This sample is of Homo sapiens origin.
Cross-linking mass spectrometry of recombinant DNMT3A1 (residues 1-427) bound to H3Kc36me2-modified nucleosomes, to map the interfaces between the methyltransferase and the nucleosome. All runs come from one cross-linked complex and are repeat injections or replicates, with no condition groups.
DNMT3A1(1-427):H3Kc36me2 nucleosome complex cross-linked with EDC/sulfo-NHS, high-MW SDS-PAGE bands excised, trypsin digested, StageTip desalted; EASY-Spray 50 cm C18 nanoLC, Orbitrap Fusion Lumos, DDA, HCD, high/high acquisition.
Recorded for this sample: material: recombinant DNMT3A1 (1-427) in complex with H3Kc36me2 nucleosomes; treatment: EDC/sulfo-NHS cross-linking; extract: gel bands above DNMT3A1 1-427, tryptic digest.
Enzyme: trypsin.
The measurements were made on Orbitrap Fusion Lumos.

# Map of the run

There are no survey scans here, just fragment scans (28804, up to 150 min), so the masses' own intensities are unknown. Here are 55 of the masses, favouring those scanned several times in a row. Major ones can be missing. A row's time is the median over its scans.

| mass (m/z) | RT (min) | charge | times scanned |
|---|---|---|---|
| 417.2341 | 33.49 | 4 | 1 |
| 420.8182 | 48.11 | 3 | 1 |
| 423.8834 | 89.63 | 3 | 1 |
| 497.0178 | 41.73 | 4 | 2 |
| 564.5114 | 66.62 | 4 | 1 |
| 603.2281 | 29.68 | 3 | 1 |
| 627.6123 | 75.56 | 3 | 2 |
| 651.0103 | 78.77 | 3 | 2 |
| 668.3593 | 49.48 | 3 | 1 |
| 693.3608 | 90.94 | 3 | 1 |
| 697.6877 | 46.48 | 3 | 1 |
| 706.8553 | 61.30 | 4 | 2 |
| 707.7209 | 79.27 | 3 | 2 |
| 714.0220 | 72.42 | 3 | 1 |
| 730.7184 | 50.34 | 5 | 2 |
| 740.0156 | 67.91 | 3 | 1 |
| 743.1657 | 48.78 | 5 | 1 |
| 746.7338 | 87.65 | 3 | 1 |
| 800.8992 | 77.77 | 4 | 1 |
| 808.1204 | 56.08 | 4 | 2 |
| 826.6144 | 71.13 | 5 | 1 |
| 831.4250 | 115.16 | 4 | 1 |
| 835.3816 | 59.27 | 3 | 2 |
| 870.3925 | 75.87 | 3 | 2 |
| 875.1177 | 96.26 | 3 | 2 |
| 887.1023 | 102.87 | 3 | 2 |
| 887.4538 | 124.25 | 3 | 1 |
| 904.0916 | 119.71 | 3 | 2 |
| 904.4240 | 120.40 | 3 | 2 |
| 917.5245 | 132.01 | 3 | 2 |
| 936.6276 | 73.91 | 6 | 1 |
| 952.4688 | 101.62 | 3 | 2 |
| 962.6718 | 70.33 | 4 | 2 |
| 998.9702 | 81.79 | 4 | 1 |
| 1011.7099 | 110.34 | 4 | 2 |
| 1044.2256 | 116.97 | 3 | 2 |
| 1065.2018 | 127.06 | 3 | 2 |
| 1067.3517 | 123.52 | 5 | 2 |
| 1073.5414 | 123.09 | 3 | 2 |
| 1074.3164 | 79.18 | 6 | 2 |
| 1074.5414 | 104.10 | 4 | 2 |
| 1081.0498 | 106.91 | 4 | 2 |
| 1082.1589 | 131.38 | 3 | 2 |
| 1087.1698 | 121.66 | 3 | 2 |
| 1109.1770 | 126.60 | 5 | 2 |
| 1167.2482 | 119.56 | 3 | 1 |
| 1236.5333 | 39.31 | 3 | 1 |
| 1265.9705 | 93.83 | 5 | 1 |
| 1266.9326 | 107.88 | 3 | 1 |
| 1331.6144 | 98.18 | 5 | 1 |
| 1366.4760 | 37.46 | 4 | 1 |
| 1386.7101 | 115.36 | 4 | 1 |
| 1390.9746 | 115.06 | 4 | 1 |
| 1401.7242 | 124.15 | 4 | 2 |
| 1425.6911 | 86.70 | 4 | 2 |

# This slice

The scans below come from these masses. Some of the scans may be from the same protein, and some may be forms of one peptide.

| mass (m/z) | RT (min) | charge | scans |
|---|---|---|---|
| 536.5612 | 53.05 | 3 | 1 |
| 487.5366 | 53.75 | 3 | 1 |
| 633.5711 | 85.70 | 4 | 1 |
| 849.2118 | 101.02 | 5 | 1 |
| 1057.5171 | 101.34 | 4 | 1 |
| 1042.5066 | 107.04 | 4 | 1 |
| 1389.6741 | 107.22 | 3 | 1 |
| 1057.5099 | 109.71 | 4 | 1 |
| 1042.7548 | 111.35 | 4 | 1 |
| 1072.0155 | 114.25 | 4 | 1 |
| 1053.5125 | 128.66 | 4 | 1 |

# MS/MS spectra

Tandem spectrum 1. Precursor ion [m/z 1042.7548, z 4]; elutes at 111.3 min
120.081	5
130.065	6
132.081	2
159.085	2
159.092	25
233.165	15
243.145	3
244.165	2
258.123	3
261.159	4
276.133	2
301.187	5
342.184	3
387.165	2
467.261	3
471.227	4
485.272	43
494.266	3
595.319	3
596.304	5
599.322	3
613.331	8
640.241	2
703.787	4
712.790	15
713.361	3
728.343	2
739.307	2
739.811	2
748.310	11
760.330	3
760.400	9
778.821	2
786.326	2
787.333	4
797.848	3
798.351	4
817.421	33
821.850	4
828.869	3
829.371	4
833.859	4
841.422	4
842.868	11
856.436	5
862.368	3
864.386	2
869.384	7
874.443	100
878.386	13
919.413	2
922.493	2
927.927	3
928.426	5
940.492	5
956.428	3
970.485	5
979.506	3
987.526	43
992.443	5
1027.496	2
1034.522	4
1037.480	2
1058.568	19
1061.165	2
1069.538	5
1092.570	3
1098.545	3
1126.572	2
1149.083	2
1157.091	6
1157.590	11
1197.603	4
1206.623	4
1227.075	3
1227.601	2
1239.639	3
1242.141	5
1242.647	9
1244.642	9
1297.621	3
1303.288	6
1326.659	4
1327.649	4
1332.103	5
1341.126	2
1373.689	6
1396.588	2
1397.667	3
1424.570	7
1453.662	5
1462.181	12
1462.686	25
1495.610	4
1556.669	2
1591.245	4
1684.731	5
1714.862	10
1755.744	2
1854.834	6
Fragment matches: no assignments
Best candidate: not identified

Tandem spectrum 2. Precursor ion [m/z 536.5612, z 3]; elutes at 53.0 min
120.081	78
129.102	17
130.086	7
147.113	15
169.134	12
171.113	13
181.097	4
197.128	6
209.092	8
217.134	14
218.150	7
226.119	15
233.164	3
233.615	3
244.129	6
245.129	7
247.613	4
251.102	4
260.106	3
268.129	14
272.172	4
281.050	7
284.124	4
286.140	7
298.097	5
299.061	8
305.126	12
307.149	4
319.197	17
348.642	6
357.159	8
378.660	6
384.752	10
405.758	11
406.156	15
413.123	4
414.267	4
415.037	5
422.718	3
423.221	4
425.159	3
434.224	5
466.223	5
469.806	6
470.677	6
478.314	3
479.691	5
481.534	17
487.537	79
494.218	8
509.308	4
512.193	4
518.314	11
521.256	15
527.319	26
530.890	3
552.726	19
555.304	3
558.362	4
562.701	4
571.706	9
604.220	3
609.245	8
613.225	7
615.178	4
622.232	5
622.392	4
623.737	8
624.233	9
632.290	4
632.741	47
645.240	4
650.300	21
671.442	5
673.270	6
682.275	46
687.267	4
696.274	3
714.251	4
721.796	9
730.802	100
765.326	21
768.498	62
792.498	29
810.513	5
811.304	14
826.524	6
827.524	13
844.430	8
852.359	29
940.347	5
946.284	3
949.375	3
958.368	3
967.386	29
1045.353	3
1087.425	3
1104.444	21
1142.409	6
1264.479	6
Fragment matches:
* 147.11 = y1
* 218.15 = y2
* 319.20 = y3
* 434.22 = y4
* 521.26 = y5
* 650.30 = y6
* 765.33 = y7
* 852.36 = y8
* 967.39 = y9
* 1104.44 = y10
* 552.73 = y10++
* 1264.48 = y11
* 632.74 = y11++
* 682.28 = y12++
* 730.80 = y13++
* 487.54 = y13+++
* 245.13 = b2
* 378.66 = b6++
* 958.37 = b8
* 479.69 = b8++
* 1087.43 = b9
* 645.24 = b11++
* 129.10 = y1-H2O
* 130.09 = y1-NH3
* 632.29 = y6-H2O
* 949.38 = y9-H2O
* 623.74 = y11-H2O++
* 624.23 = y11-NH3++
* 673.27 = y12-H2O++
* 721.80 = y13-H2O++
* 217.13 = a2
* 530.89 = prec-NH3+++
* 169.13 = int. PV-CO
* 197.13 = int. PV
* 260.11 = int. VC[Carbamidomethyl]
* 298.10 = int. C[Carbamidomethyl]H
* 357.16 = int. PVC[Carbamidomethyl]
* 413.12 = int. C[Carbamidomethyl]HD
* 494.22 = int. PVC[Carbamidomethyl]H
* 512.19 = int. VC[Carbamidomethyl]HD
* 609.25 = int. PVC[Carbamidomethyl]HD
* 696.27 = int. PVC[Carbamidomethyl]HDS
* 120.08 = immonium F
Best candidate: FPVC[Carbamidomethyl]HDSDESDTAK (0.99)
From: DNA (cytosine-5)-methyltransferase 3A (DNMT3A, Q9Y6K1)

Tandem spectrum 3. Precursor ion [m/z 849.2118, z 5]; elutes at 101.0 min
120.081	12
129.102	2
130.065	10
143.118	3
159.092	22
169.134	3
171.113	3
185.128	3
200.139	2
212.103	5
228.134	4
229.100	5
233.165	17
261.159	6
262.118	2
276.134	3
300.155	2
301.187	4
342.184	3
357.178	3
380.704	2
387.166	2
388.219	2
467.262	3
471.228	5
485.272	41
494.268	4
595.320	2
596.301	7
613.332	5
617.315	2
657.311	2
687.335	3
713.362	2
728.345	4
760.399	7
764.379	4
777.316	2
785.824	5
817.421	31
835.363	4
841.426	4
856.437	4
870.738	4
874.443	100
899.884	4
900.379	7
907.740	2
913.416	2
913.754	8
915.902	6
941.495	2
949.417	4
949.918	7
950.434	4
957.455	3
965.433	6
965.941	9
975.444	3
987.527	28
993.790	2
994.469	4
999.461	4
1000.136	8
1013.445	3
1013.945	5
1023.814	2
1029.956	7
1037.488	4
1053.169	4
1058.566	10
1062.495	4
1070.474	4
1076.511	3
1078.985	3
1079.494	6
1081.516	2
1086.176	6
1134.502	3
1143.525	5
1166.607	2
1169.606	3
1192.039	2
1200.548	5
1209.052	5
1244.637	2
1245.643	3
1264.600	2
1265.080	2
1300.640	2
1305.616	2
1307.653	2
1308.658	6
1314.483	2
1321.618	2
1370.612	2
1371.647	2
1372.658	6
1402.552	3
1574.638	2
Fragment matches:
* 301.19 = y3
* 388.22 = y4
* 485.27 = y5
* 613.33 = y6
* 760.40 = y7
* 380.70 = y7++
* 817.42 = y8
* 874.44 = y9
* 987.53 = y10
* 494.27 = y10++
* 1058.57 = y11
* 1244.64 = y12
* 261.16 = b2
* 617.32 = b5
* 1402.55 = b12
* 1574.64 = b14
* 915.90 = b16++
* 965.43 = b17++
* 1029.96 = b18++
* 1079.49 = b19++
* 1143.53 = b20++
* 1200.55 = b21++
* 1264.60 = b22++
* 1000.14 = b26+++
* 129.10 = y1-H2O
* 467.26 = y5-H2O
* 595.32 = y6-H2O
* 596.30 = y6-NH3
* 856.44 = y9-H2O
* 1070.47 = b19-H2O++
* 1134.50 = b20-H2O++
* 1192.04 = b21-NH3++
* 233.17 = a2
* 143.12 = int. AV-CO
* 171.11 = int. AV
* 185.13 = int. AL
* 200.14 = int. VQ-CO
* 228.13 = int. VQ
* 229.10 = int. PM
* 262.12 = int. GGF
* 276.13 = int. FQ
* 300.16 = int. AVE
* 342.18 = int. PMI
* 357.18 = int. EVQ
* 387.17 = int. EWA
* 471.23 = int. PMIE
* 657.31 = int. PMIEW
* 728.35 = int. PMIEWA
* 120.08 = immonium F
* 159.09 = immonium W
* 965.94 = b17++ M+1
* 1245.64 = y12 M+1
Best candidate: LFPVC[Carbamidomethyl]HDSDESDTAK[Carbamidomethyl]AVEVQNKPMIEWALGGFQPSGPK (0.50); alternatively LFPVC[Carbamidomethyl]H[Carbamidomethyl]DSDESDTAKAVEVQNKPMIEWALGGFQPSGPK (0.05); alternatively LFPVC[Carbamidomethyl]HD[Carbamidomethyl]SDESDTAKAVEVQNKPMIEWALGGFQPSGPK (0.05)
From: DNA (cytosine-5)-methyltransferase 3A (DNMT3A, Q9Y6K1), if the peptide is right

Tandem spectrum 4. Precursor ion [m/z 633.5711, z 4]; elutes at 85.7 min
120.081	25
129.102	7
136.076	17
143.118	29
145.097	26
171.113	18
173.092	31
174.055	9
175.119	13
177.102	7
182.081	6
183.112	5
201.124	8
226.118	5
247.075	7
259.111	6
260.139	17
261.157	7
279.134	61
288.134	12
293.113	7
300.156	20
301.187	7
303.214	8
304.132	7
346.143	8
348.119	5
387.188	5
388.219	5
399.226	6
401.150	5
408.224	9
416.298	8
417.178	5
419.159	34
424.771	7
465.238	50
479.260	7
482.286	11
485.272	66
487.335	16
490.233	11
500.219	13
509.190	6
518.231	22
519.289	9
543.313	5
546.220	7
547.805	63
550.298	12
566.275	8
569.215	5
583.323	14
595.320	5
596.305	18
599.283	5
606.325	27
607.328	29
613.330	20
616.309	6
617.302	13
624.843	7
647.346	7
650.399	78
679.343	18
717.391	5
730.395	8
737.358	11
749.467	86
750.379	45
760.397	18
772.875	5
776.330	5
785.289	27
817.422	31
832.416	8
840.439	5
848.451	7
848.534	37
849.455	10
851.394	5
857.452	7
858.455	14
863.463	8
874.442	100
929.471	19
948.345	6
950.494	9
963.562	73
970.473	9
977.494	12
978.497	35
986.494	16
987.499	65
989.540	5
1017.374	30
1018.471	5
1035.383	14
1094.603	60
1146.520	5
Fragment matches:
* 301.19 = y3
* 388.22 = y4
* 485.27 = y5
* 613.33 = y6
* 760.40 = y7
* 817.42 = y8
* 874.44 = y9
* 171.11 = b2
* 300.16 = b3
* 399.23 = b4
* 737.36 = b12++
* 772.88 = b13++
* 129.10 = y1-H2O
* 595.32 = y6-H2O
* 596.31 = y6-NH3
* 849.46 = b8-NH3
* 143.12 = a2
* 419.16 = int. EW[Dioxidation]A
* 776.33 = int. PM[Oxidation]IEW[Dioxidation]A
* 120.08 = immonium F
Best candidate: AVEVQNKPM[Oxidation]IEW[Dioxidation]ALGGFQPSGPK (0.80)
From: DNA (cytosine-5)-methyltransferase 3A (DNMT3A, Q9Y6K1), if the peptide is right

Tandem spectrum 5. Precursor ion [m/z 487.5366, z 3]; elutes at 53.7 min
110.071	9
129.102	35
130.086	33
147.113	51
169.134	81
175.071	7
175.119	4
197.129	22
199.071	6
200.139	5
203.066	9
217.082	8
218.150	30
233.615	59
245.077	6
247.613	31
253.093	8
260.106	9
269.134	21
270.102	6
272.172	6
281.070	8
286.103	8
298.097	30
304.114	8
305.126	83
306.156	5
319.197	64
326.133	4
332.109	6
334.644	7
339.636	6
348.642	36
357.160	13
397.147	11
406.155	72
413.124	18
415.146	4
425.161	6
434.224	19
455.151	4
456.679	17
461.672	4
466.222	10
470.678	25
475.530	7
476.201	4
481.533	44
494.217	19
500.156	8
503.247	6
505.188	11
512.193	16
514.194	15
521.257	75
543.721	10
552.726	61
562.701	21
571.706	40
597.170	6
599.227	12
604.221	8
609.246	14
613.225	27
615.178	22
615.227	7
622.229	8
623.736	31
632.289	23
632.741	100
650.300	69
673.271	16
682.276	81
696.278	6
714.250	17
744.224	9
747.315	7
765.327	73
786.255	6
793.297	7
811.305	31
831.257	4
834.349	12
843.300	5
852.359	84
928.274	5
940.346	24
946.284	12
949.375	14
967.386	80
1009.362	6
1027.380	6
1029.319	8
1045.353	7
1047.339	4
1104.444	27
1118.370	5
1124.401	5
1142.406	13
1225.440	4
Compared with scan 2, the neutral mass is about 147.07 Da lighter. The peaks in common include that scan's y6, y7, y8, y9, y10, y10++, y11++ and y12++. Shifted by that mass, divided by the ion's charge: scan 2's b6++ to 305.13 (b5++ here), b8 to 811.31 (b7 here), b8++ to 406.16 (b7++ here), b9 to 940.35 (b8 here), b11++ to 571.71 (b10++ here).
Fragment matches:
* 147.11 = y1
* 218.15 = y2
* 319.20 = y3
* 434.22 = y4
* 521.26 = y5
* 650.30 = y6
* 765.33 = y7
* 852.36 = y8
* 967.39 = y9
* 1104.44 = y10
* 552.73 = y10++
* 632.74 = y11++
* 682.28 = y12++
* 197.13 = b2
* 357.16 = b3
* 494.22 = b4
* 247.61 = b4++
* 609.25 = b5
* 305.13 = b5++
* 696.28 = b6
* 348.64 = b6++
* 811.31 = b7
* 406.16 = b7++
* 940.35 = b8
* 470.68 = b8++
* 1027.38 = b9
* 514.19 = b9++
* 1142.41 = b10
* 571.71 = b10++
* 622.23 = b11++
* 129.10 = y1-H2O
* 130.09 = y1-NH3
* 200.14 = y2-H2O
* 503.25 = y5-H2O
* 632.29 = y6-H2O
* 747.32 = y7-H2O
* 834.35 = y8-H2O
* 949.38 = y9-H2O
* 543.72 = y10-H2O++
* 623.74 = y11-H2O++
* 673.27 = y12-H2O++
* 339.64 = b6-H2O++
* 793.30 = b7-H2O
* 397.15 = b7-H2O++
* 461.67 = b8-H2O++
* 1009.36 = b9-H2O
* 505.19 = b9-H2O++
* 1124.40 = b10-H2O
* 562.70 = b10-H2O++
* 1225.44 = b11-H2O
* 613.23 = b11-H2O++
* 169.13 = a2
* 466.22 = a4
* 481.53 = prec-H2O+++
* 175.07 = int. DS-CO
* 199.07 = int. ES-H2O
* 203.07 = int. DS
* 217.08 = int. ES
* 245.08 = int. DE
* 253.09 = int. HD
* 260.11 = int. VC[Carbamidomethyl]
* 270.10 = int. C[Carbamidomethyl]H-CO
* 286.10 = int. SDT-H2O
* 298.10 = int. C[Carbamidomethyl]H
* 304.11 = int. SDT
* 332.11 = int. SDE
* 413.12 = int. C[Carbamidomethyl]HD
* 455.15 = int. HDSD
* 500.16 = int. C[Carbamidomethyl]HDS
* 512.19 = int. VC[Carbamidomethyl]HD
* 110.07 = immonium H
Best candidate: PVC[Carbamidomethyl]HDSDESDTAK (0.99)
From: DNA (cytosine-5)-methyltransferase 3A (DNMT3A, Q9Y6K1)

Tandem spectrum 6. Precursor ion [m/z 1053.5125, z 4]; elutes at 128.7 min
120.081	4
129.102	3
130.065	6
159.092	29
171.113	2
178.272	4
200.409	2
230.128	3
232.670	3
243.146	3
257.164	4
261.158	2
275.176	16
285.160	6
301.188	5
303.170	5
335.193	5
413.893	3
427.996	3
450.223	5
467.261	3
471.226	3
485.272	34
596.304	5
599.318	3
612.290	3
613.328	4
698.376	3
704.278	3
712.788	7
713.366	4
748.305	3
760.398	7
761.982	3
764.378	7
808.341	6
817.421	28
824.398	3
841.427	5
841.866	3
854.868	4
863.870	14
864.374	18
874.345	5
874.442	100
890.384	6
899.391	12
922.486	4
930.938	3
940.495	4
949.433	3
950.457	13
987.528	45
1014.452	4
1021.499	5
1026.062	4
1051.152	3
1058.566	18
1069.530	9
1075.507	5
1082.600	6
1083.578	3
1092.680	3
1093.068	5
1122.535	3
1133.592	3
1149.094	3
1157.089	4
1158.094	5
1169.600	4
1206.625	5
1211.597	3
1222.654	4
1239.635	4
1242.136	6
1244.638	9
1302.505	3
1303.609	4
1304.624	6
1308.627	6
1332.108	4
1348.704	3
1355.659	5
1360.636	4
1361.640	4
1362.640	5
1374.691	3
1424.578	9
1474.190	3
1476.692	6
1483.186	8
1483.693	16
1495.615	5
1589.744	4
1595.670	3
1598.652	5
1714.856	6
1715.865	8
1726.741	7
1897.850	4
Fragment matches: no assignments
Best candidate: no confident match

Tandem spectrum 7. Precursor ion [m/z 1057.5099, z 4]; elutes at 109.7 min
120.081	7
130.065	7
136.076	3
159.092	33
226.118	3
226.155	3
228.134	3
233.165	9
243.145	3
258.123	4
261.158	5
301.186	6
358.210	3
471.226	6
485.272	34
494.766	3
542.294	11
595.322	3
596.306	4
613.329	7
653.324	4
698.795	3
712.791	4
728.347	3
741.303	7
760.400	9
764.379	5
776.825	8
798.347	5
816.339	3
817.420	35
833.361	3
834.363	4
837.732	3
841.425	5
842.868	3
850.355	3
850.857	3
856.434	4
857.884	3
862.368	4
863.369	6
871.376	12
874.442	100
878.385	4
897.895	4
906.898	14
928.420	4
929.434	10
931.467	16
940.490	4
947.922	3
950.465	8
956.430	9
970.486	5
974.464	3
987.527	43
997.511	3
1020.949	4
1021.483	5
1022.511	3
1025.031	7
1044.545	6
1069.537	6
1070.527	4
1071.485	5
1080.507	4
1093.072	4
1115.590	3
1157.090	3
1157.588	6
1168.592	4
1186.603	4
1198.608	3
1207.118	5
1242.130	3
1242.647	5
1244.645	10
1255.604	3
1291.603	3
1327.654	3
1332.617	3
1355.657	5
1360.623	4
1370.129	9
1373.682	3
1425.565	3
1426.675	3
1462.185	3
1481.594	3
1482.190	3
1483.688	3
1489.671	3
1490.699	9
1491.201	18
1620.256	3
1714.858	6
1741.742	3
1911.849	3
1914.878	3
Fragment matches:
* 301.19 = y3
* 485.27 = y5
* 613.33 = y6
* 760.40 = y7
* 817.42 = y8
* 874.44 = y9
* 987.53 = y10
* 1244.65 = y12
* 1373.68 = y13
* 1714.86 = y16
* 1157.09 = y21++
* 1242.13 = y23++
* 261.16 = b2
* 358.21 = b3
* 956.43 = b8
* 1914.88 = b17
* 226.16 = y2-H2O
* 595.32 = y6-H2O
* 596.31 = y6-NH3
* 856.43 = y9-H2O
* 970.49 = y10-NH3
* 1355.66 = y13-H2O
* 243.15 = b2-H2O
* 1483.69 = b26-NH3++
* 233.17 = a2
* 226.12 = int. QP
* 228.13 = int. VQ
* 258.12 = int. WA
* 471.23 = int. PMIE
* 728.35 = int. PMIEWA
* 120.08 = immonium F
* 159.09 = immonium W
* 1157.59 = y21++ M+1
Best candidate: LFPVC[Carbamidomethyl]HDSDESDTAK[Acetyl]AVEVQNKPMIEWALGGFQPSGPK (0.35)
From: DNA (cytosine-5)-methyltransferase 3A (DNMT3A, Q9Y6K1), if the peptide is right

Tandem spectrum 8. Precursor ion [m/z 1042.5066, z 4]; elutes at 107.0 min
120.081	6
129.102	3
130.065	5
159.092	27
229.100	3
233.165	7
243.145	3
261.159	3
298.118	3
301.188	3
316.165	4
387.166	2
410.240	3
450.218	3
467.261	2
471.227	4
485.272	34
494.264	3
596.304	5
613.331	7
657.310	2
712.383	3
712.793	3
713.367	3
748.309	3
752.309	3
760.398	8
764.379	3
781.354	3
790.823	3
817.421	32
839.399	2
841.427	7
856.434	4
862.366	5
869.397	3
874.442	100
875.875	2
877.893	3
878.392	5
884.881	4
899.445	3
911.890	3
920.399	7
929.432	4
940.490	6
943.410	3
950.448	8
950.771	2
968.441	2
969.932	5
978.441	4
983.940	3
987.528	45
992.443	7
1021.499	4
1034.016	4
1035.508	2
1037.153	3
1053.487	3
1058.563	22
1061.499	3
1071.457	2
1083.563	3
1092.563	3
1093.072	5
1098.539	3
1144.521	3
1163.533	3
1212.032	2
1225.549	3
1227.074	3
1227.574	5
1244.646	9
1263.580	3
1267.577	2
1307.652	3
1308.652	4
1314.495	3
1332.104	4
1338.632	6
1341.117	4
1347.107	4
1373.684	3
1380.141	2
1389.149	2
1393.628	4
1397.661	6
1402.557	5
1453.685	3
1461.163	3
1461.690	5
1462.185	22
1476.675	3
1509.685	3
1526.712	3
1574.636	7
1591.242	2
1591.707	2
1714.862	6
Fragment matches: no assignments
Best candidate: not identified

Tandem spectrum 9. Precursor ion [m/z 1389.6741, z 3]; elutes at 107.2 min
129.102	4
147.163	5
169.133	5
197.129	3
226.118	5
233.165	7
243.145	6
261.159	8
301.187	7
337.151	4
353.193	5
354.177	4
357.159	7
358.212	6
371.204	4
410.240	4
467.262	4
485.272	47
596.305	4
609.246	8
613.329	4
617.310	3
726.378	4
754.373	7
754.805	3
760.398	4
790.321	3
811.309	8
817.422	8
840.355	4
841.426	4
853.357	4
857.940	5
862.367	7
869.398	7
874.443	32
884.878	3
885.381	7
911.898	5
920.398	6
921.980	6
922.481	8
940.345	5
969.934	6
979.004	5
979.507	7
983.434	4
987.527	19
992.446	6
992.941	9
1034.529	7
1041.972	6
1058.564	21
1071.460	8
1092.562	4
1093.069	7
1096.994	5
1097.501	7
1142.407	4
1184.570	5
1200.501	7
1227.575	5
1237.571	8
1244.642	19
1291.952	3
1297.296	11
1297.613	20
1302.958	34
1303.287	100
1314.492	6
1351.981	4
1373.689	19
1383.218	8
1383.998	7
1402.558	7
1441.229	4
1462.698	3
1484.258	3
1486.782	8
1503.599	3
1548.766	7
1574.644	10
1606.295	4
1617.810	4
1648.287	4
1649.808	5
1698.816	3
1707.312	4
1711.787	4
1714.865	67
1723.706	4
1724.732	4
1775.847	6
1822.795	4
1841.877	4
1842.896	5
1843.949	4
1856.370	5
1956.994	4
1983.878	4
Fragment matches:
* 301.19 = y3
* 485.27 = y5
* 613.33 = y6
* 760.40 = y7
* 817.42 = y8
* 874.44 = y9
* 987.53 = y10
* 1058.56 = y11
* 1244.64 = y12
* 1373.69 = y13
* 1486.78 = y14
* 1617.81 = y15
* 1714.87 = y16
* 857.94 = y16++
* 921.98 = y17++
* 1956.99 = y18
* 979.00 = y18++
* 1092.56 = y20++
* 1383.22 = y26++
* 1484.26 = y28++
* 1548.77 = y29++
* 1606.30 = y30++
* 1649.81 = y31++
* 1707.31 = y32++
* 1775.85 = y33++
* 1302.96 = y36+++
* 1351.98 = y37+++
* 261.16 = b2
* 358.21 = b3
* 617.31 = b5
* 754.37 = b6
* 869.40 = b7
* 1071.46 = b9
* 1200.50 = b10
* 1402.56 = b12
* 1503.60 = b13
* 1574.64 = b14
* 1983.88 = b18
* 992.45 = b18++
* 1041.97 = b19++
* 1841.88 = b33++
* 129.10 = y1-H2O
* 467.26 = y5-H2O
* 596.31 = y6-NH3
* 1034.53 = y19-NH3++
* 1698.82 = y32-NH3++
* 983.43 = b18-H2O++
* 1096.99 = b20-H2O++
* 1097.50 = b20-NH3++
* 233.17 = a2
* 726.38 = a6
* 1384.00 = prec-NH3+++
* 169.13 = int. PV-CO
* 197.13 = int. PV
* 226.12 = int. QP
* 243.15 = int. NK
* 357.16 = int. PVC[Carbamidomethyl]
* 371.20 = int. QNK
* 410.24 = int. KAVE[Dehydrated]
* 609.25 = int. PVC[Carbamidomethyl]HD
* 922.48 = y17++ M+1
* 979.51 = y18++ M+1
* 992.94 = b18++ M+1
* 1093.07 = y20++ M+1
* 1303.29 = y36+++ M+1
Best candidate: LFPVC[Carbamidomethyl]HDSDESDTAKAVE[Dehydrated]VQNKPMIEWALGGFQPSGPK (0.85)
From: DNA (cytosine-5)-methyltransferase 3A (DNMT3A, Q9Y6K1)

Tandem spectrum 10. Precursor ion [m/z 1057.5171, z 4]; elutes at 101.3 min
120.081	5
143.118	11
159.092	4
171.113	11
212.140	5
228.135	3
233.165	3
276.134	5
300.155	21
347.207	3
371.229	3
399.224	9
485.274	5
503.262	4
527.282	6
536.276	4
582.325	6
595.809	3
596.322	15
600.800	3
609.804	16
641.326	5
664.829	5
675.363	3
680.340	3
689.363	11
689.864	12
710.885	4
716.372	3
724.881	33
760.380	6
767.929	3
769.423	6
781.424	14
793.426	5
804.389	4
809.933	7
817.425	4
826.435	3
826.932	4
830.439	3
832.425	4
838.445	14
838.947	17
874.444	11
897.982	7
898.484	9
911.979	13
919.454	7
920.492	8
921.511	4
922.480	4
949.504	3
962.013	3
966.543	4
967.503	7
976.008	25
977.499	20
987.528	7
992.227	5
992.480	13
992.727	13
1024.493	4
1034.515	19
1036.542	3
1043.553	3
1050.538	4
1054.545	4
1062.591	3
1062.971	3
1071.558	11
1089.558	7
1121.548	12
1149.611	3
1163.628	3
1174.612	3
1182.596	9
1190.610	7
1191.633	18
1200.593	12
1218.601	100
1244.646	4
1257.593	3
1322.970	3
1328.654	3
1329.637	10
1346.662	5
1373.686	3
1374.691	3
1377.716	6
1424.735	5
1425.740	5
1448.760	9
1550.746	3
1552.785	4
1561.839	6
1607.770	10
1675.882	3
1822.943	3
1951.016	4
Fragment matches:
* 485.27 = y5
* 817.43 = y8
* 874.44 = y9
* 987.53 = y10
* 1244.65 = y12
* 1373.69 = y13
* 1257.59 = y34+++
* 1322.97 = y36+++
* 992.48 = y36++++
* 1034.52 = y19-NH3++
* 233.17 = a2
* 120.08 = immonium F
* 159.09 = immonium W
* 992.73 = y36++++ M+1
* 1374.69 = y13 M+1
Best candidate: LFPVC[Carbamidomethyl]HDSDESDTAK[Trimethyl]AVEVQNKPMIEWALGGFQPSGPK (0.15); alternatively LFPVC[Carbamidomethyl]HDSDESDTAKAVEVQNK[Trimethyl]PMIEWALGGFQPSGPK (0.15)
From: DNA (cytosine-5)-methyltransferase 3A (DNMT3A, Q9Y6K1), if the peptide is right

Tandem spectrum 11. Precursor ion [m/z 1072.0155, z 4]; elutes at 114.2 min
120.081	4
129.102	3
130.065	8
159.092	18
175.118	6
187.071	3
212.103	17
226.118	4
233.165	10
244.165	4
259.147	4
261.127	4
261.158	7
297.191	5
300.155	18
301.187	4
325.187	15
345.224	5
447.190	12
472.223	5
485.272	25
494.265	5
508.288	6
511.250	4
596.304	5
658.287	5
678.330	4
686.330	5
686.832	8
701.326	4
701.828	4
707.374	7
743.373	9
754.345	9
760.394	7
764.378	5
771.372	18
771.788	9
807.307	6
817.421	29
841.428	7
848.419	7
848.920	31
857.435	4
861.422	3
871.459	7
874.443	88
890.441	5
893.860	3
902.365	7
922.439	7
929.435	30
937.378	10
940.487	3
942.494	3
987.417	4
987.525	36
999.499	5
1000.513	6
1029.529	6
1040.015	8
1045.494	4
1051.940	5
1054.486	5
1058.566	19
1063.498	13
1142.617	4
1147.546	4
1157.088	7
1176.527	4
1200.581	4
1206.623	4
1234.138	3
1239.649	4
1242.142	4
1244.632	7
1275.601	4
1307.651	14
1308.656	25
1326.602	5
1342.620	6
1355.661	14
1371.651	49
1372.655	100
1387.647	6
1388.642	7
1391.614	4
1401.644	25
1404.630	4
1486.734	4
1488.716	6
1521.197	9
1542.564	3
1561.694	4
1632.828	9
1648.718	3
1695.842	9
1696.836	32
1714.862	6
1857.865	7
Fragment matches:
* 244.17 = y2
* 301.19 = y3
* 485.27 = y5
* 760.39 = y7
* 817.42 = y8
* 874.44 = y9
* 987.53 = y10
* 494.27 = y10++
* 1058.57 = y11
* 1244.63 = y12
* 1714.86 = y16
* 1157.09 = y21++
* 1206.62 = y22++
* 1242.14 = y23++
* 261.16 = b2
* 658.29 = b17+++
* 1521.20 = b26++
* 129.10 = y1-H2O
* 596.30 = y6-NH3
* 743.37 = y7-NH3
* 1355.66 = y13-H2O
* 1696.84 = y16-H2O
* 848.92 = y16-H2O++
* 1391.61 = b24-NH3++
* 233.17 = a2
* 300.16 = int. AVE
* 120.08 = immonium F
* 159.09 = immonium W
Best candidate: LFPVC[Carbamidomethyl]HDSDESDTAK[Succinyl]AVEVQNKPMIEWALGGFQPSGPK (0.35)
From: DNA (cytosine-5)-methyltransferase 3A (DNMT3A, Q9Y6K1), if the peptide is right

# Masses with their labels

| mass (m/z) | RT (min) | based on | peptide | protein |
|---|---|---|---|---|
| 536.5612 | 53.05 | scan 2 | FPVC[Carbamidomethyl]HDSDESDTAK | DNMT3A |
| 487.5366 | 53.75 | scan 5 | PVC[Carbamidomethyl]HDSDESDTAK | DNMT3A |
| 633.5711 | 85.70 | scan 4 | AVEVQNKPM[Oxidation]IEW[Dioxidation]ALGGFQPSGPK (uncertain) | DNMT3A, if the peptide is right |
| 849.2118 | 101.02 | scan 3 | LFPVC[Carbamidomethyl]HDSDESDTAK[Carbamidomethyl]AVEVQNKPMIEWALGGFQPSGPK (uncertain) | DNMT3A, if the peptide is right |
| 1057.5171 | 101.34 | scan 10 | LFPVC[Carbamidomethyl]HDSDESDTAK[Trimethyl]AVEVQNKPMIEWALGGFQPSGPK (only a guess) | DNMT3A, if the peptide is right |
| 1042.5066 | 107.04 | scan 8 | not assigned | - |
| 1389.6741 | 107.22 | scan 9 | LFPVC[Carbamidomethyl]HDSDESDTAKAVE[Dehydrated]VQNKPMIEWALGGFQPSGPK | DNMT3A |
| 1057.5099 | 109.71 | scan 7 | LFPVC[Carbamidomethyl]HDSDESDTAK[Acetyl]AVEVQNKPMIEWALGGFQPSGPK (only a guess) | DNMT3A, if the peptide is right |
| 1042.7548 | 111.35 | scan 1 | not assigned | - |
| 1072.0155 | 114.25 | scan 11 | LFPVC[Carbamidomethyl]HDSDESDTAK[Succinyl]AVEVQNKPMIEWALGGFQPSGPK (only a guess) | DNMT3A, if the peptide is right |
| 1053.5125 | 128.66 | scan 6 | not assigned | - |

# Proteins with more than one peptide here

- Scans 2, 5 and 9: 3 peptides of DNA (cytosine-5)-methyltransferase 3A (DNMT3A, Q9Y6K1). These scans cover residues 383-420 of its 912 residues. Scans 3, 4, 7, 10 and 11 may belong here too.